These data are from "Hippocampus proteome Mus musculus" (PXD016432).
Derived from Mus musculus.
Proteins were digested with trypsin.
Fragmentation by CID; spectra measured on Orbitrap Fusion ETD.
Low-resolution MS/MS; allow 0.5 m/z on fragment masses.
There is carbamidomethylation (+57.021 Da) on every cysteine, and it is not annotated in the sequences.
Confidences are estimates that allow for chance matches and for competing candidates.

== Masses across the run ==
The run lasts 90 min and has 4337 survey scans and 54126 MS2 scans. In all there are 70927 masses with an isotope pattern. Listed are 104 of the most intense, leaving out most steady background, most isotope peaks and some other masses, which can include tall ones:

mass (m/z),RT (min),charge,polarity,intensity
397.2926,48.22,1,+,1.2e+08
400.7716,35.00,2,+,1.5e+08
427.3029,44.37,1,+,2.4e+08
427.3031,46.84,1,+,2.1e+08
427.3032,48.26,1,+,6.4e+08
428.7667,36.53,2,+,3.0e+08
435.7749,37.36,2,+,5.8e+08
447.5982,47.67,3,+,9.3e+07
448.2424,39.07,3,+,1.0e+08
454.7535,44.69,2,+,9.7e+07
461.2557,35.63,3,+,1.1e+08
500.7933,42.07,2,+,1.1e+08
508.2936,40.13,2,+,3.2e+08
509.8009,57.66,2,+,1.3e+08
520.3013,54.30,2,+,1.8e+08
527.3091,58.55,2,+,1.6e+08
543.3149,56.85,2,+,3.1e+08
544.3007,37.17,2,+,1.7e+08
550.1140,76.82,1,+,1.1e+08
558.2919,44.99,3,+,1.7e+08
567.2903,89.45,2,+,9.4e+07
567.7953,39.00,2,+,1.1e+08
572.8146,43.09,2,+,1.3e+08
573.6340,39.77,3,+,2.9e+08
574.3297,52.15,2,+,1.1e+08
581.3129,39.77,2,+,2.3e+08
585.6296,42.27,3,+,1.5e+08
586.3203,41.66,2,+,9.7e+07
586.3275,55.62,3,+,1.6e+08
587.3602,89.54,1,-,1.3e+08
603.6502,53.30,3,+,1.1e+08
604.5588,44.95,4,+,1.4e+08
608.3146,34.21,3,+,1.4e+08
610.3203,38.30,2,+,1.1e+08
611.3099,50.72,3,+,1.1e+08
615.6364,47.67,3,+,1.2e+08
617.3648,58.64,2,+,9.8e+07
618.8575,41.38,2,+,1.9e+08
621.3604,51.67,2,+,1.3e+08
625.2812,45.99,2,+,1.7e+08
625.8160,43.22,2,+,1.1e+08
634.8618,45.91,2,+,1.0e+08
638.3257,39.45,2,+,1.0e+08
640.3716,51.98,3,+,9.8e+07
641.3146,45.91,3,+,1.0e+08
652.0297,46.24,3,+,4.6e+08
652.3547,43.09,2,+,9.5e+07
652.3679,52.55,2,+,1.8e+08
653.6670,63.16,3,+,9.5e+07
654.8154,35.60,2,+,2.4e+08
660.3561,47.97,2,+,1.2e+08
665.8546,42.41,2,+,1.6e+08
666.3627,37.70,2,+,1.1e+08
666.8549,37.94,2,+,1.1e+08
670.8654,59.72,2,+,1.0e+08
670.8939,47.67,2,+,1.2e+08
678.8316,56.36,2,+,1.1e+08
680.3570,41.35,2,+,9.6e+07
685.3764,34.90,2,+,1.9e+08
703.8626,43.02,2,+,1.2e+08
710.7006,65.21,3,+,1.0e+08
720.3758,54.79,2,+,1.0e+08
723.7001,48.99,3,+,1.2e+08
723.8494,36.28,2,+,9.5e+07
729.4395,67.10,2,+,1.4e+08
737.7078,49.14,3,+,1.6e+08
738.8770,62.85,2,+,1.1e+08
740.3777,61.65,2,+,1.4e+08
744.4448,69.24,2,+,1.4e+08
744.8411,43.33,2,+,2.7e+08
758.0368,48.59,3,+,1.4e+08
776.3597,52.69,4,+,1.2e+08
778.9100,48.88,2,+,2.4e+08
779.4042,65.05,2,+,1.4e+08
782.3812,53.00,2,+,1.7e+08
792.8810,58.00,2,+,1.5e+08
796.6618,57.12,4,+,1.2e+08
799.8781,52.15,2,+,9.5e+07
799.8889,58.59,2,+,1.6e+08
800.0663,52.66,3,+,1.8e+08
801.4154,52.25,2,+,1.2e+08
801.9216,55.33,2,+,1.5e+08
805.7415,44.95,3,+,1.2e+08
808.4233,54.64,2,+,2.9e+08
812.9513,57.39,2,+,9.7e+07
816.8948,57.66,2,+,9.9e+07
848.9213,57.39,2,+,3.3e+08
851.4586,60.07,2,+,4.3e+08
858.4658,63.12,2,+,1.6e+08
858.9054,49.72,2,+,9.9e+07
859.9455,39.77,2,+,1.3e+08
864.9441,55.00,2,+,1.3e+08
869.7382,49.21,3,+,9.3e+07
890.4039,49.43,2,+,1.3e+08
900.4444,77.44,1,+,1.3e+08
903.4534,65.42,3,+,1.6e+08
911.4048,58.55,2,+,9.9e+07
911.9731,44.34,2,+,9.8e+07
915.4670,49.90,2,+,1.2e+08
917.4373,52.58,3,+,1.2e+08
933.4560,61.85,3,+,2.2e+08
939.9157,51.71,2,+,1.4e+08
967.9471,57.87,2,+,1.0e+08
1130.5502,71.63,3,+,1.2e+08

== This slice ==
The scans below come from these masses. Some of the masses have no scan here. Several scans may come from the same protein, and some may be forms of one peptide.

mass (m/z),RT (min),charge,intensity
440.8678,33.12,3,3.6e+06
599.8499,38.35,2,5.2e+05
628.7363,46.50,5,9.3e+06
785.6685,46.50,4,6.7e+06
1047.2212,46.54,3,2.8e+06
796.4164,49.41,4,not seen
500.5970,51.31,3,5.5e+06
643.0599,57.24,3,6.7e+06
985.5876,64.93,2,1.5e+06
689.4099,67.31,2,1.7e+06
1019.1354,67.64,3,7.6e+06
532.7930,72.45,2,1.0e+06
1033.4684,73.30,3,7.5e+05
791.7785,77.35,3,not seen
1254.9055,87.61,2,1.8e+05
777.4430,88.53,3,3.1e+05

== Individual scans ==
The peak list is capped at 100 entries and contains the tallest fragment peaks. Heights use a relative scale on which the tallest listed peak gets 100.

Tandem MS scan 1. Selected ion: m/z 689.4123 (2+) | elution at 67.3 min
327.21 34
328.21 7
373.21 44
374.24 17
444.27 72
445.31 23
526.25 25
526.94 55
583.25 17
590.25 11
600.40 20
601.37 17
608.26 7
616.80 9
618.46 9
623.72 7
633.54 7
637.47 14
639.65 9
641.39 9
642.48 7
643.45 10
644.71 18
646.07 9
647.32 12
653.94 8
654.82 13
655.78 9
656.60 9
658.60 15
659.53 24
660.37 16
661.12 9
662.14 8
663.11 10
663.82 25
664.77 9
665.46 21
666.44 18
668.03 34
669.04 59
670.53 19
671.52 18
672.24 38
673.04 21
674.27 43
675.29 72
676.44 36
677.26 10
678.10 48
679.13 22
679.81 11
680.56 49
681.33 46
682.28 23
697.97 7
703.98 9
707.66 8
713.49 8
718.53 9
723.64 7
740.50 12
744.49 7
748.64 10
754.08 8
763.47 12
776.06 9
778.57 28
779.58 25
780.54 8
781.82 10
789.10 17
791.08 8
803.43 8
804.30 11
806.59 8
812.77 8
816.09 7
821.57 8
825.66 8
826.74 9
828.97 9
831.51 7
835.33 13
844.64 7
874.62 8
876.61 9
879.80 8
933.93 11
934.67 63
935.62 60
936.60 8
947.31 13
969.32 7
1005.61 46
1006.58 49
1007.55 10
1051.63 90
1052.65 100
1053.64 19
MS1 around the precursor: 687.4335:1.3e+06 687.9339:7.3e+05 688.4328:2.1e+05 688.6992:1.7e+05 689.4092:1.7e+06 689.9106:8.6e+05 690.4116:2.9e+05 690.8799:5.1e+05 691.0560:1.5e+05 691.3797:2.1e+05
Plausible peptides:
#1 [Carbamyl]-GLIPQLIGVAPEK	85%
Marked peaks: b(3) 327.21, y(3) 373.21, y(4) 444.27, y(4) 13C 445.31, y(6) 600.40, y(12)++ 639.65, b(6) 665.46, prec-H2O++ 680.56, y(7) 713.49, b(7) 778.57, b(9) 934.67, b(10) 1005.61, y(10) 1051.63

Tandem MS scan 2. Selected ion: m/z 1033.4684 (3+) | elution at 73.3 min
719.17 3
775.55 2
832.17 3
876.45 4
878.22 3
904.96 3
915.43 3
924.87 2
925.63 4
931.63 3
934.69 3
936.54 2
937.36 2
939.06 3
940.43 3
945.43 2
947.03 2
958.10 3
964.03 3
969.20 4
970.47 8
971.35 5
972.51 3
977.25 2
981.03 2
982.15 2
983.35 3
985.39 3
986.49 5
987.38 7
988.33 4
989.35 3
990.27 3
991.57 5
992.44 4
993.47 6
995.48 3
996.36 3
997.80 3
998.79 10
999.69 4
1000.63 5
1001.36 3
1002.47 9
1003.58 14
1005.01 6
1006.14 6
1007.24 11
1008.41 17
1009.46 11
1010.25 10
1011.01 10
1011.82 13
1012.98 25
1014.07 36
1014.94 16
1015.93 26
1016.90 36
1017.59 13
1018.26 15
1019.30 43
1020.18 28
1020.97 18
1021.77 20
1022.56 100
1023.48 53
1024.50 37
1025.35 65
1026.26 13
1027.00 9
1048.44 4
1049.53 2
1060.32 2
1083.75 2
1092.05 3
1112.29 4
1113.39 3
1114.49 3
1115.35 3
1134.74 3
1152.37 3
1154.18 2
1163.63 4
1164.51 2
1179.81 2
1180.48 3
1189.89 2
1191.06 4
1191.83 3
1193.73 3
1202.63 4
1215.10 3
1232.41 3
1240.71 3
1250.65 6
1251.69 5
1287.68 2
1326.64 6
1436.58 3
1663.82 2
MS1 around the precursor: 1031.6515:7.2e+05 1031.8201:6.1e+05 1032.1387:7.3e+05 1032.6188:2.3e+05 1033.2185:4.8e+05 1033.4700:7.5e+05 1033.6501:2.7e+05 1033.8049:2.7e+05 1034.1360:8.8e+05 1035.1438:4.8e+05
Plausible peptides:
#1 [Carbamyl]-FKEPPAYGPMCDILWSDPLEDFGNEK	35%
Marked peaks: b(7) 876.45, y(25)+++ 970.47, a(9) 1002.47, b(17)-H2O++ 1016.90, y(9) 1048.44, y(9) 13C 1049.53, y(10) 1163.63, y(10) 13C 1164.51, y(11) 1250.65, y(11) 13C 1251.69

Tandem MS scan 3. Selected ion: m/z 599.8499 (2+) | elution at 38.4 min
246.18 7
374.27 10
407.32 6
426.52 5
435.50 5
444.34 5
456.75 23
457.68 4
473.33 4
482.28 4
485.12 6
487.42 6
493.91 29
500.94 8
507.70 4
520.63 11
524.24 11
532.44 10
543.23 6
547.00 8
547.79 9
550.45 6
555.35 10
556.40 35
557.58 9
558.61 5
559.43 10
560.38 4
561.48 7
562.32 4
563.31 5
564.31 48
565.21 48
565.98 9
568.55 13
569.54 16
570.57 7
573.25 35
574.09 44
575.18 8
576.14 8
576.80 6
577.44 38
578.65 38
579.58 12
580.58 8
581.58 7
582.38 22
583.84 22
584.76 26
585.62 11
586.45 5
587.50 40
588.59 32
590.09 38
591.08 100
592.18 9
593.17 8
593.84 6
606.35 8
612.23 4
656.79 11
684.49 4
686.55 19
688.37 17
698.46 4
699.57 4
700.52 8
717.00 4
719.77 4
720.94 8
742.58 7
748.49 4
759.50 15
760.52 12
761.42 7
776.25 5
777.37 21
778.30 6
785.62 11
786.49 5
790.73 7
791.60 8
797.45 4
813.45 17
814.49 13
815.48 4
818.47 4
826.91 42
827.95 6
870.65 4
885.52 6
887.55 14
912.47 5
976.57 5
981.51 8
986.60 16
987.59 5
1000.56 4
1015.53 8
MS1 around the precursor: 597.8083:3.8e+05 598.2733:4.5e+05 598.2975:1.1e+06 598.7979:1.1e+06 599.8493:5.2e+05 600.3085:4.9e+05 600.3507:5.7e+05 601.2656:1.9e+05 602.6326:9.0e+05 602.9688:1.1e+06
Plausible peptides:
#1 VLTANLNVQAR	99%
Marked peaks: y(2) 246.18, y(3) 374.27, y(4) 473.33, b(5)-NH3 482.28, y(9)++ 493.91, y(5) 587.50, prec-H2O++ 591.08, b(6) 612.23, y(6) 700.52, y(8) 885.52, y(9) 986.60, y(9) 13C 987.59

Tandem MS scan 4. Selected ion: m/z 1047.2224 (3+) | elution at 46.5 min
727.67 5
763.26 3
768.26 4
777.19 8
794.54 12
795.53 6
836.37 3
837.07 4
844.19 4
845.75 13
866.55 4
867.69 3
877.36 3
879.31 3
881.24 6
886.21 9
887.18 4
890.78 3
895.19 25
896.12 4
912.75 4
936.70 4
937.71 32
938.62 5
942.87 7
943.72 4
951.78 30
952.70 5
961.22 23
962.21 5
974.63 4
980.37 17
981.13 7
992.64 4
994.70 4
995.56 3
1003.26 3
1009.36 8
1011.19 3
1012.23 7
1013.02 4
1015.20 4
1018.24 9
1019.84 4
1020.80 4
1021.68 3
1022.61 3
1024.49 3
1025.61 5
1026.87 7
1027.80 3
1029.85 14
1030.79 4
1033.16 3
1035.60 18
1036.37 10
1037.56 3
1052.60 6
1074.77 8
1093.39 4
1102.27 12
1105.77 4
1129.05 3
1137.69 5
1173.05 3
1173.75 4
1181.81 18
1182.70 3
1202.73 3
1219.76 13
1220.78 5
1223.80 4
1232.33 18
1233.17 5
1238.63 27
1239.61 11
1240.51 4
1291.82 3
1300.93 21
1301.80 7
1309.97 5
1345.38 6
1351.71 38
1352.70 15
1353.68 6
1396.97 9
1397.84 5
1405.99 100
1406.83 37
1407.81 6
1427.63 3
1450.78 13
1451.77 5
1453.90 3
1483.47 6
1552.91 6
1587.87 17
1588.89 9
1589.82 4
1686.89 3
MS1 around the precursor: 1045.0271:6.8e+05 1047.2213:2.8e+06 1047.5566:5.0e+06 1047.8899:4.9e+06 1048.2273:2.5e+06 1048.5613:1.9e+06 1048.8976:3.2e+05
Plausible peptides:
#1 NSKPIHTTILNPHVHVIGEDAACIAYIR	99%
Marked peaks: y(14)++ 794.54, b(15)++ 845.75, y(7) 866.55, y(7) 13C 867.69, b(16)-H2O++ 886.21, b(16)++ 895.19, y(25)+++ or y(8) 937.71, b(17)++ 951.78, y(17)++ 961.22, b(18)++ or y(26)+++ 980.37, b(9) 992.64, y(27)+++ or y(18)-H2O++ 1009.36, y(18)++ 1018.24, y(9)-NH3 or b(19)-H2O++ 1035.60, y(9) 1052.60, y(19)++ 1074.77, b(20)++ 1102.27, b(10) 1105.77, b(21)++ 1137.69, y(21)++ 1181.81, b(11)-NH3 1202.73, b(11) 1219.76, b(11) 13C 1220.78, y(22)++ 1232.33, y(11) 1238.63, y(11) 13C 1239.61, y(23)++ or b(24)-H2O++ 1300.93, y(12) 1351.71, y(12) 13C 1352.70, y(25)-H2O++ 1396.97, y(25)++ 1405.99, y(13) 1450.78, y(13) 13C 1451.77, b(13) 1453.90, b(14) 1552.91, y(14) 1587.87, y(14) 13C 1588.89, y(15) 1686.89

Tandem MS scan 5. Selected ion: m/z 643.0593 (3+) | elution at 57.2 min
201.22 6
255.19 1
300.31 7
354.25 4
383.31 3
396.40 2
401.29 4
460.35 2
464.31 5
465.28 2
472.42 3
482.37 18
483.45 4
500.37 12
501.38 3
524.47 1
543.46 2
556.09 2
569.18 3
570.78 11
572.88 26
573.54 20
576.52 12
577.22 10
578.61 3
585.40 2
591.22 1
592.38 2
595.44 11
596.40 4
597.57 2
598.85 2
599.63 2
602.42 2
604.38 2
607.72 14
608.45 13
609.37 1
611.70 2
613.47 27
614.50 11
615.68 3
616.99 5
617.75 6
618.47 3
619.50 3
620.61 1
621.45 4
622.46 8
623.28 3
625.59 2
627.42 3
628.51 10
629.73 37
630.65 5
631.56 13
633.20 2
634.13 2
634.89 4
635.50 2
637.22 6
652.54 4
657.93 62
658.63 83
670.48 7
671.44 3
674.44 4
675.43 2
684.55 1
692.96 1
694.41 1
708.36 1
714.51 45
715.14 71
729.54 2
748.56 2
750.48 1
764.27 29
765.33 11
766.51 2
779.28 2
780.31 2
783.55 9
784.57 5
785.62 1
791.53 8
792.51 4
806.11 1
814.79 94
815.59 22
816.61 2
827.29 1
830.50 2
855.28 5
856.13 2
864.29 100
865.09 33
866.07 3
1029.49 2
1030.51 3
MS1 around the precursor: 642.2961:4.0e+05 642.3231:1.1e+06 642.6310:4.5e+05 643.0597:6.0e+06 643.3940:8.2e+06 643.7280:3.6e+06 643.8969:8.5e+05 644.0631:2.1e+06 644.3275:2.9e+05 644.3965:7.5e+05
Plausible peptides:
#1 SLVTVLGIPQKPIITGYK	99%
Marked peaks: b(2) 201.22, b(3) 300.31, b(4) 401.29, b(5)-H2O 482.37, b(5)-H2O 13C 483.45, b(5) 500.37, b(5) 13C 501.38, y(10)++ 572.88, y(16)+++ 576.52, b(6)-H2O 595.44, b(6)-H2O 13C 596.40, b(6) 613.47, b(6) 13C 614.50, y(11)++ 629.73, y(12)++ 657.93, b(7) 670.48, b(7) 13C 671.44, y(13)++ 714.51, y(14)++ 764.27, b(8) 783.55, b(8) 13C 784.57, y(7) 791.53, y(7) 13C 792.51, y(15)++ 814.79, y(16)++ 864.29

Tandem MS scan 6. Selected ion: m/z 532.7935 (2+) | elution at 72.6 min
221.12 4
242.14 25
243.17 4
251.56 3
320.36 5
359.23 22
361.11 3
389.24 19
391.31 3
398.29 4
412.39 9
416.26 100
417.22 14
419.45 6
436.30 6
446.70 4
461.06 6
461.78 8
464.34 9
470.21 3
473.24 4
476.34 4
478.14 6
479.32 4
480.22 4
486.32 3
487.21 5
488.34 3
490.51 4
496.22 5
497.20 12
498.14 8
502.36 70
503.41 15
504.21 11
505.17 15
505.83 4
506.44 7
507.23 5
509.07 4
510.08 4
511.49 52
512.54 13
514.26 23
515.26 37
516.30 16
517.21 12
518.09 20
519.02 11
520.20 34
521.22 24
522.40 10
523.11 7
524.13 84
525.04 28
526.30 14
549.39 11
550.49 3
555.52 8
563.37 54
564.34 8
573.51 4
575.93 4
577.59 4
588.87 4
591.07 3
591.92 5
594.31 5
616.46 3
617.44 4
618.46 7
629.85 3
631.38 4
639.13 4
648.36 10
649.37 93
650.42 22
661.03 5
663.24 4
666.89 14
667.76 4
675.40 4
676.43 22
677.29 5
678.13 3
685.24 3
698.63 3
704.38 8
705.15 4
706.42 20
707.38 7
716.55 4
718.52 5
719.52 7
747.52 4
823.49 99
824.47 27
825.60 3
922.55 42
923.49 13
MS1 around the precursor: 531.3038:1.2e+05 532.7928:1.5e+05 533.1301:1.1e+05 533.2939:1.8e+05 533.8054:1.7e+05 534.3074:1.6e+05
Plausible peptides:
#1 [Carbamyl]-VVFIFGPDK	90%
Marked peaks: b(2) 242.14, y(3) 359.23, b(3) 389.24, y(4)-H2O 398.29, y(7)++ 412.39, y(4) 416.26, y(4) 13C 417.22, b(4) 502.36, b(4) 13C 503.41, prec-H2O++ 524.13, y(5) 563.37, y(5) 13C 564.34, b(5)-H2O 631.38, b(5) 649.37, b(5) 13C 650.42, y(6) 676.43, y(6) 13C 677.29, b(6) 706.42, b(6) 13C 707.38, y(7) 823.49, y(7) 13C 824.47, y(8) 922.55, y(8) 13C 923.49

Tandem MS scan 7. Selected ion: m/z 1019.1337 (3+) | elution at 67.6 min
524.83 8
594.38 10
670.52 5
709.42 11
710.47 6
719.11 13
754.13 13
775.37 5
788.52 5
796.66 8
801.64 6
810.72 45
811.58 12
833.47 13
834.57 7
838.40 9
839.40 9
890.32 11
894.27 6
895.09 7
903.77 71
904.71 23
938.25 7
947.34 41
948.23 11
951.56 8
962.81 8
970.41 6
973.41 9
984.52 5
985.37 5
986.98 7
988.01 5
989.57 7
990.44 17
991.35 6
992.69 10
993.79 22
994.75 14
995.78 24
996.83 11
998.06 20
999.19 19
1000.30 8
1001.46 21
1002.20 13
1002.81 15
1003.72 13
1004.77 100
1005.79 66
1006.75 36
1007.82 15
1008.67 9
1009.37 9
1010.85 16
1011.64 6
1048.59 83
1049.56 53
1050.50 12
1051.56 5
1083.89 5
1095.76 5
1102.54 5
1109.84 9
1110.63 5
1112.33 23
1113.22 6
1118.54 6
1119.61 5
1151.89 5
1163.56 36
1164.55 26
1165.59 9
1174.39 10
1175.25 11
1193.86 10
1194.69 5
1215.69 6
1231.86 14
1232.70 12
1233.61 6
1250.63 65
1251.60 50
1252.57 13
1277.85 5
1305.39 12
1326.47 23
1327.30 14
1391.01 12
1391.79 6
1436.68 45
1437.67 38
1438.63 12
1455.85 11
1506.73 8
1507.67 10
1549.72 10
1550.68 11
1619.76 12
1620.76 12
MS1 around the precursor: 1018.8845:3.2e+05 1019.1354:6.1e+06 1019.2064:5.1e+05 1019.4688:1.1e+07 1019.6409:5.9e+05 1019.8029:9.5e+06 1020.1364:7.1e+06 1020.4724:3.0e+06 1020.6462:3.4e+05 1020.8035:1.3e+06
Plausible peptides:
#1 FKEPPAYGPMCDILWSDPLEDFGNEK	99%
Marked peaks: y(9)++ 524.83, y(5) 594.38, b(6) 670.52, y(6) 709.42, y(6) 13C 710.47, y(12)++ 719.11, b(13)++ 754.13, y(13)++ 775.37, b(14)++ 810.72, b(7) 833.47, b(7) 13C 834.57, y(7) 838.40, b(8) 890.32, b(15)++ 903.77, b(16)++ 947.34, y(8) 951.56, b(17)++ 1004.77, y(9) 1048.59, y(9) 13C 1049.56, b(19)++ 1109.84, y(19)++ 1112.33, b(10) 1118.54, b(10) 13C 1119.61, y(10) 1163.56, y(10) 13C 1164.55, b(20)++ 1174.39, y(20)++ 1193.86, b(21)++ 1231.86, y(11) 1250.63, y(11) 13C 1251.60, y(22)++ 1277.85, b(22)++ 1305.39, y(23)++ 1326.47, y(24)++ or b(24)++ 1391.01, y(12) 1436.68, y(12) 13C 1437.67, b(13) 1506.73, y(13) 1549.72, y(13) 13C 1550.68, b(14) 1619.76, b(14) 13C 1620.76

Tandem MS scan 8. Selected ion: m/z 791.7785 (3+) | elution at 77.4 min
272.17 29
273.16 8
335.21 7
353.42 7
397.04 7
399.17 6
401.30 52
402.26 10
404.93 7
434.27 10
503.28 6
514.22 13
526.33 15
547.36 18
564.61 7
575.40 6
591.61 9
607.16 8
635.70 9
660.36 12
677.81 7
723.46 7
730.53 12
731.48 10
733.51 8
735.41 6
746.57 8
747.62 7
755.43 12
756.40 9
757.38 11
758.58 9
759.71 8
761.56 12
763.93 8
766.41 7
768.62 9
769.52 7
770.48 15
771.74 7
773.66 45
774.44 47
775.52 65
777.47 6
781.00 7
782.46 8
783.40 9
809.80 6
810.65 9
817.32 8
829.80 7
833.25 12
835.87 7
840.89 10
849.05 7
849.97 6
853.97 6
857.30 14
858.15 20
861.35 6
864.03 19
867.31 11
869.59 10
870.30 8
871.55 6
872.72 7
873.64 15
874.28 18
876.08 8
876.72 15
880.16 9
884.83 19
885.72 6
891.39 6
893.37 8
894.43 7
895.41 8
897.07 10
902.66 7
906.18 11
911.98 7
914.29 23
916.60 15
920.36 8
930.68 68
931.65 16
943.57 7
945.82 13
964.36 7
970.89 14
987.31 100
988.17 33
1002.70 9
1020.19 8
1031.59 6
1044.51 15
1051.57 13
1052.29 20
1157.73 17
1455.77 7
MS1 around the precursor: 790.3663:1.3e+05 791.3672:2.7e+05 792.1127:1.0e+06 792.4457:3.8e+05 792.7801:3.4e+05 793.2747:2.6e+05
Plausible peptides:
#1 [Carbamyl]-YQVLLDGLVLQGLYQLLEPR	90%
Marked peaks: y(2) 272.17, b(2) 335.21, y(3) 401.30, y(3) 13C 402.26, b(3) 434.27, y(4) 514.22, b(4) 547.36, b(5) 660.36, y(6) 755.43, b(6)-H2O 757.38, y(13)++ 771.74, b(6) 775.52, b(15)++ 874.28, y(16)++ 914.29, b(16)++ 930.68, y(17)++ 970.89, b(17)++ 987.31, y(18)++ 1020.19, y(8) 1031.59, b(9) 1044.51, b(18)++ 1051.57, b(10) 1157.73, b(13) 1455.77

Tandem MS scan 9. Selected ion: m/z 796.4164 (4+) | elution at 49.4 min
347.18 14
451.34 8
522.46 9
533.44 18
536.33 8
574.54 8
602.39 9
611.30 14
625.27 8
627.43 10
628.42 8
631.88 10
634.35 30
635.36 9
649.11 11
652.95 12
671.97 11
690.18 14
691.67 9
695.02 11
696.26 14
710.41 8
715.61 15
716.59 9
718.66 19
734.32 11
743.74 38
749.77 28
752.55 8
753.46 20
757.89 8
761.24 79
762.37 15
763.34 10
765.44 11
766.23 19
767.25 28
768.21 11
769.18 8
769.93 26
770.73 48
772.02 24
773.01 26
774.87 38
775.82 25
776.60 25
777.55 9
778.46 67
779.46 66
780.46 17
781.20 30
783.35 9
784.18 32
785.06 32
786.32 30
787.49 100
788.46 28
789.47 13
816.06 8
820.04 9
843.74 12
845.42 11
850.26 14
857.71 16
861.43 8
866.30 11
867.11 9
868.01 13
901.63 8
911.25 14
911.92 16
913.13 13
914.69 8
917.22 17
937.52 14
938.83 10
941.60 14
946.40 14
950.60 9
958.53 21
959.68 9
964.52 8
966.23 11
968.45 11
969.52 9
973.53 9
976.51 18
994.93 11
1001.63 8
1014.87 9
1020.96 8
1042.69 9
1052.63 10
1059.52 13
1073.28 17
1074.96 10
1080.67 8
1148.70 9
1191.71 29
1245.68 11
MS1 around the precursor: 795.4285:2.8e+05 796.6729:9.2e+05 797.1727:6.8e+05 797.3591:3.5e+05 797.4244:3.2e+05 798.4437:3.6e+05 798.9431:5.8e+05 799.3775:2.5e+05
Plausible peptides:
#1 [Carbamyl]-NSKPIHTTILNPHVHVIGEDAACIAYIR	40%
Marked peaks: y(3) 451.34, y(4) 522.46, b(11)++ 631.88, y(8) 937.52, b(18)++ 1001.63, y(9) 1052.63, b(10) 1148.70, b(11)-NH3 1245.68

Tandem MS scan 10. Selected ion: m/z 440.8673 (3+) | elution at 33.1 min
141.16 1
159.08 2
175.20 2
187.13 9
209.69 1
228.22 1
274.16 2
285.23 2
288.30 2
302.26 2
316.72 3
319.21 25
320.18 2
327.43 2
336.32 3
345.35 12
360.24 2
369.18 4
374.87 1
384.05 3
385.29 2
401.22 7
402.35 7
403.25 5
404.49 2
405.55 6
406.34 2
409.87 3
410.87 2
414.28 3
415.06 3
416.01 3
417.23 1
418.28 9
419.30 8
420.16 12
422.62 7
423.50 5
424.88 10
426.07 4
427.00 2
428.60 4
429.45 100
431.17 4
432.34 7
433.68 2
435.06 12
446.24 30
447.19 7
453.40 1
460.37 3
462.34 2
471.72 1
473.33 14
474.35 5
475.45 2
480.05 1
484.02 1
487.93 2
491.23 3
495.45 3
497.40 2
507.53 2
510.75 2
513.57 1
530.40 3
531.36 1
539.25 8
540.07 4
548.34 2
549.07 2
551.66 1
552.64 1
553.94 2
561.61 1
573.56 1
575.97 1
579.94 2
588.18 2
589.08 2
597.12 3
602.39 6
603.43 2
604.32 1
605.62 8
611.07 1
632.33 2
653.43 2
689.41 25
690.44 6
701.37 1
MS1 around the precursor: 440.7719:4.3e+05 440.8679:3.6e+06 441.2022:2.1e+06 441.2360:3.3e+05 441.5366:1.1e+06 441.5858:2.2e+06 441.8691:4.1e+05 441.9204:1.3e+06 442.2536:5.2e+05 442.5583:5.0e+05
Plausible peptides:
#1 DSTCPASVGPSSR	90%
Marked peaks: y(7)++ 345.35, y(9)++ 429.45, prec-H2O+++ 435.06, y(4) 446.24, y(4) 13C 447.19, y(6) 602.39, y(6) 13C 603.43, y(7) 689.41, y(7) 13C 690.44

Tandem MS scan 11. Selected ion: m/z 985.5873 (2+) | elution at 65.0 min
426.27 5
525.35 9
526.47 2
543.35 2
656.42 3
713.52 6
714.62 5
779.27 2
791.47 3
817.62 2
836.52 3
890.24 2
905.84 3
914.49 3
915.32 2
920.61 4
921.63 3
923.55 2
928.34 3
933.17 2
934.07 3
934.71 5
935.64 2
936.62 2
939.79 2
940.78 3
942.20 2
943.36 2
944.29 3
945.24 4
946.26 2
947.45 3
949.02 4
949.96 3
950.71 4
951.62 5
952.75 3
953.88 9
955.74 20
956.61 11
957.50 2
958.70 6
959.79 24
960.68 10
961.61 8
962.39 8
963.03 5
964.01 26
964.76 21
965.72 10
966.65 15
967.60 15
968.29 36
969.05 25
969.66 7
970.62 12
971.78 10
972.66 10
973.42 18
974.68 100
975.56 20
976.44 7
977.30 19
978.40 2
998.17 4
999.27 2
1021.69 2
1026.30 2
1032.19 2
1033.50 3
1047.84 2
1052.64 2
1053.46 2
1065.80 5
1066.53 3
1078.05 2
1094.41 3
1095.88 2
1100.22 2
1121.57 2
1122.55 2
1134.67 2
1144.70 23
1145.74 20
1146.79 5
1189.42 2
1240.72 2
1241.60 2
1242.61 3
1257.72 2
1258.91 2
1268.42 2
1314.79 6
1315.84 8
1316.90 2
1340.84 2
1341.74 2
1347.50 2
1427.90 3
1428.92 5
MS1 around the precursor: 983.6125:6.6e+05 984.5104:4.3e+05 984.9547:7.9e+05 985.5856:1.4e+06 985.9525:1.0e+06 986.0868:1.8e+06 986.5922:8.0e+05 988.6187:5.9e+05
Plausible peptides:
#1 [Carbamyl]-SLVTVLGIPQKPIITGYK	40%
Marked peaks: b(4)-H2O 426.27, b(5)-H2O 525.35, b(5)-H2O 13C 526.47, b(6) 656.42, b(7) 713.52, y(7) 791.47, b(10)-H2O 1033.50, y(10) 1144.70, y(10) 13C 1145.74, y(12) 1314.79, y(13) 1427.90

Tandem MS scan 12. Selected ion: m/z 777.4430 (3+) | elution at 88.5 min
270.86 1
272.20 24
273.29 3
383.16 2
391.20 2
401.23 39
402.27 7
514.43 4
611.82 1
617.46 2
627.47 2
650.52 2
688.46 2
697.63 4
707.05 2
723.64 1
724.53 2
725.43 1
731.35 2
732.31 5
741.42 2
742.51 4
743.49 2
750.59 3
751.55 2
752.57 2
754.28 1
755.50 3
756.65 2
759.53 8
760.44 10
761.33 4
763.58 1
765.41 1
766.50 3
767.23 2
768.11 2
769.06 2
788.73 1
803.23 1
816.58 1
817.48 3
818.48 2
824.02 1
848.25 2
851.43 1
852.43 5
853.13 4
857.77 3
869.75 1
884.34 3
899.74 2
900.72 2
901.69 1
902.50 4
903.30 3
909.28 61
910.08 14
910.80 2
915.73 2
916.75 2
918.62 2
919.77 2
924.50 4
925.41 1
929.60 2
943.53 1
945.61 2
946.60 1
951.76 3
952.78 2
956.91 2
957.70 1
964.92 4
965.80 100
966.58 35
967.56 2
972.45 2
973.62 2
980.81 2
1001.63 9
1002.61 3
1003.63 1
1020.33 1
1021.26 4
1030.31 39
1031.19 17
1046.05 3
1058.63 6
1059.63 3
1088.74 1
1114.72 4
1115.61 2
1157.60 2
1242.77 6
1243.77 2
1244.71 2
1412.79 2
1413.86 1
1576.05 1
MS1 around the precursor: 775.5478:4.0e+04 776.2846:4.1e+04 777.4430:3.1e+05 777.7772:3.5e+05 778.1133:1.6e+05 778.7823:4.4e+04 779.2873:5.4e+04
Compared with scan 8, this peptide measures about 43.01 Da lighter. Shared peaks include scan 8's y(2), y(3), y(4) and y(6). Shifted by that mass, divided by the ion's charge: scan 8's b(6) to 732.31, b(9) to 1001.63, b(10) to 1114.72, b(13) to 1412.79, b(15)++ to 852.43.
Plausible peptides:
#1 YQVLLDGLVLQGLYQLLEPR	99%
Marked peaks: y(2) 272.20, y(3) 401.23, y(3) 13C 402.27, y(4) 514.43, b(6) 732.31, y(6) 755.50, y(6) 13C 756.65, b(15)++ 852.43, y(15)++ 857.77, b(8) 902.50, b(8) 13C 903.30, b(16)++ 909.28, y(7) 918.62, y(7) 13C 919.77, b(17)++ 965.80, a(9) 973.62, b(9) 1001.63, b(9) 13C 1002.61, b(18)-H2O++ 1021.26, b(18)++ 1030.31, b(10) 1114.72, b(10) 13C 1115.61, b(11) 1242.77, b(11) 13C 1243.77, b(13) 1412.79, b(13) 13C 1413.86

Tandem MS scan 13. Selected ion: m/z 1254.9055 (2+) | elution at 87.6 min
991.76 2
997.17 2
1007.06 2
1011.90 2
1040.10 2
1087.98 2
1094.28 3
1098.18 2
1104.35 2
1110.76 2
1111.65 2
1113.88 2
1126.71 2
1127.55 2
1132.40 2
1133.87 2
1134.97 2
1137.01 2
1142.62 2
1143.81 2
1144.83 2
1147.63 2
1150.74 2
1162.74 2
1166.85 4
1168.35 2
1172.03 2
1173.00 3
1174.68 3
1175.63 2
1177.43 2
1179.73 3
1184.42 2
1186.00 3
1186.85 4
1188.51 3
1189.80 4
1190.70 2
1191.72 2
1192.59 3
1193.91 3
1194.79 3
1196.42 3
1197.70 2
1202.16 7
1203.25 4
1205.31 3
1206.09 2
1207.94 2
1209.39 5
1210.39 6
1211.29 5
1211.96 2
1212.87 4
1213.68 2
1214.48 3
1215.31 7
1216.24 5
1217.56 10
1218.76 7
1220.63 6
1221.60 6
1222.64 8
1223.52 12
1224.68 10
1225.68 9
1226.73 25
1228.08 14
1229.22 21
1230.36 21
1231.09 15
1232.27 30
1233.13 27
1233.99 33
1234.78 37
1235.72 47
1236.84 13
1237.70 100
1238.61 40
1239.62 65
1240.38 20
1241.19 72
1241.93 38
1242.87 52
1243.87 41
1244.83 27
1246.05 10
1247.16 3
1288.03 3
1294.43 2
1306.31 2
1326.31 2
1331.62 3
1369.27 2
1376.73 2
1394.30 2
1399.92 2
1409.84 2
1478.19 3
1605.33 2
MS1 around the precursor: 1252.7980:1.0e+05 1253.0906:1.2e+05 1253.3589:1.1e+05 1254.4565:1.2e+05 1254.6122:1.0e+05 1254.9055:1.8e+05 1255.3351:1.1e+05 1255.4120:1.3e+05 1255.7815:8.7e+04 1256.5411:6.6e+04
Plausible peptides: not identified

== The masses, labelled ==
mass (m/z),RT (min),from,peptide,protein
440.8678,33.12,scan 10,DSTCPASVGPSSR,Btbd8
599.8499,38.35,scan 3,VLTANLNVQAR,Btbd8
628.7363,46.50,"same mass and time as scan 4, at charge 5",NSKPIHTTILNPHVHVIGEDAACIAYIR,Camk2b (or a close relative)
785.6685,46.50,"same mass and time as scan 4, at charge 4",NSKPIHTTILNPHVHVIGEDAACIAYIR,Camk2b (or a close relative)
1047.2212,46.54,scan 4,NSKPIHTTILNPHVHVIGEDAACIAYIR,Camk2b (or a close relative)
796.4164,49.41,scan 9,[Carbamyl]-NSKPIHTTILNPHVHVIGEDAACIAYIR (only a guess),"Camk2b (or a close relative), if the peptide is right"
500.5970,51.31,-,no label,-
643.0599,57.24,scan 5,SLVTVLGIPQKPIITGYK,Cadm3
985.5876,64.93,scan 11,[Carbamyl]-SLVTVLGIPQKPIITGYK (only a guess),"Cadm3, if the peptide is right"
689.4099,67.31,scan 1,[Carbamyl]-GLIPQLIGVAPEK,Slc25a12 (or a close relative)
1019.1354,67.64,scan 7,FKEPPAYGPMCDILWSDPLEDFGNEK,Ppp3ca
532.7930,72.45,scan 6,[Carbamyl]-VVFIFGPDK,Prdx6
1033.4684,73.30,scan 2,[Carbamyl]-FKEPPAYGPMCDILWSDPLEDFGNEK (only a guess),"Ppp3ca, if the peptide is right"
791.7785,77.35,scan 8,[Carbamyl]-YQVLLDGLVLQGLYQLLEPR,Atp6v1e1
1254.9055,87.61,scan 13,no label,-
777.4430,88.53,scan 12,YQVLLDGLVLQGLYQLLEPR,Atp6v1e1

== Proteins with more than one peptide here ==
- Scans 3 and 10: 2 peptides of BTB/POZ domain-containing protein 8 (Btbd8, D3YUB6). These scans cover residues 685-695 and 706-718 of its 1751 residues.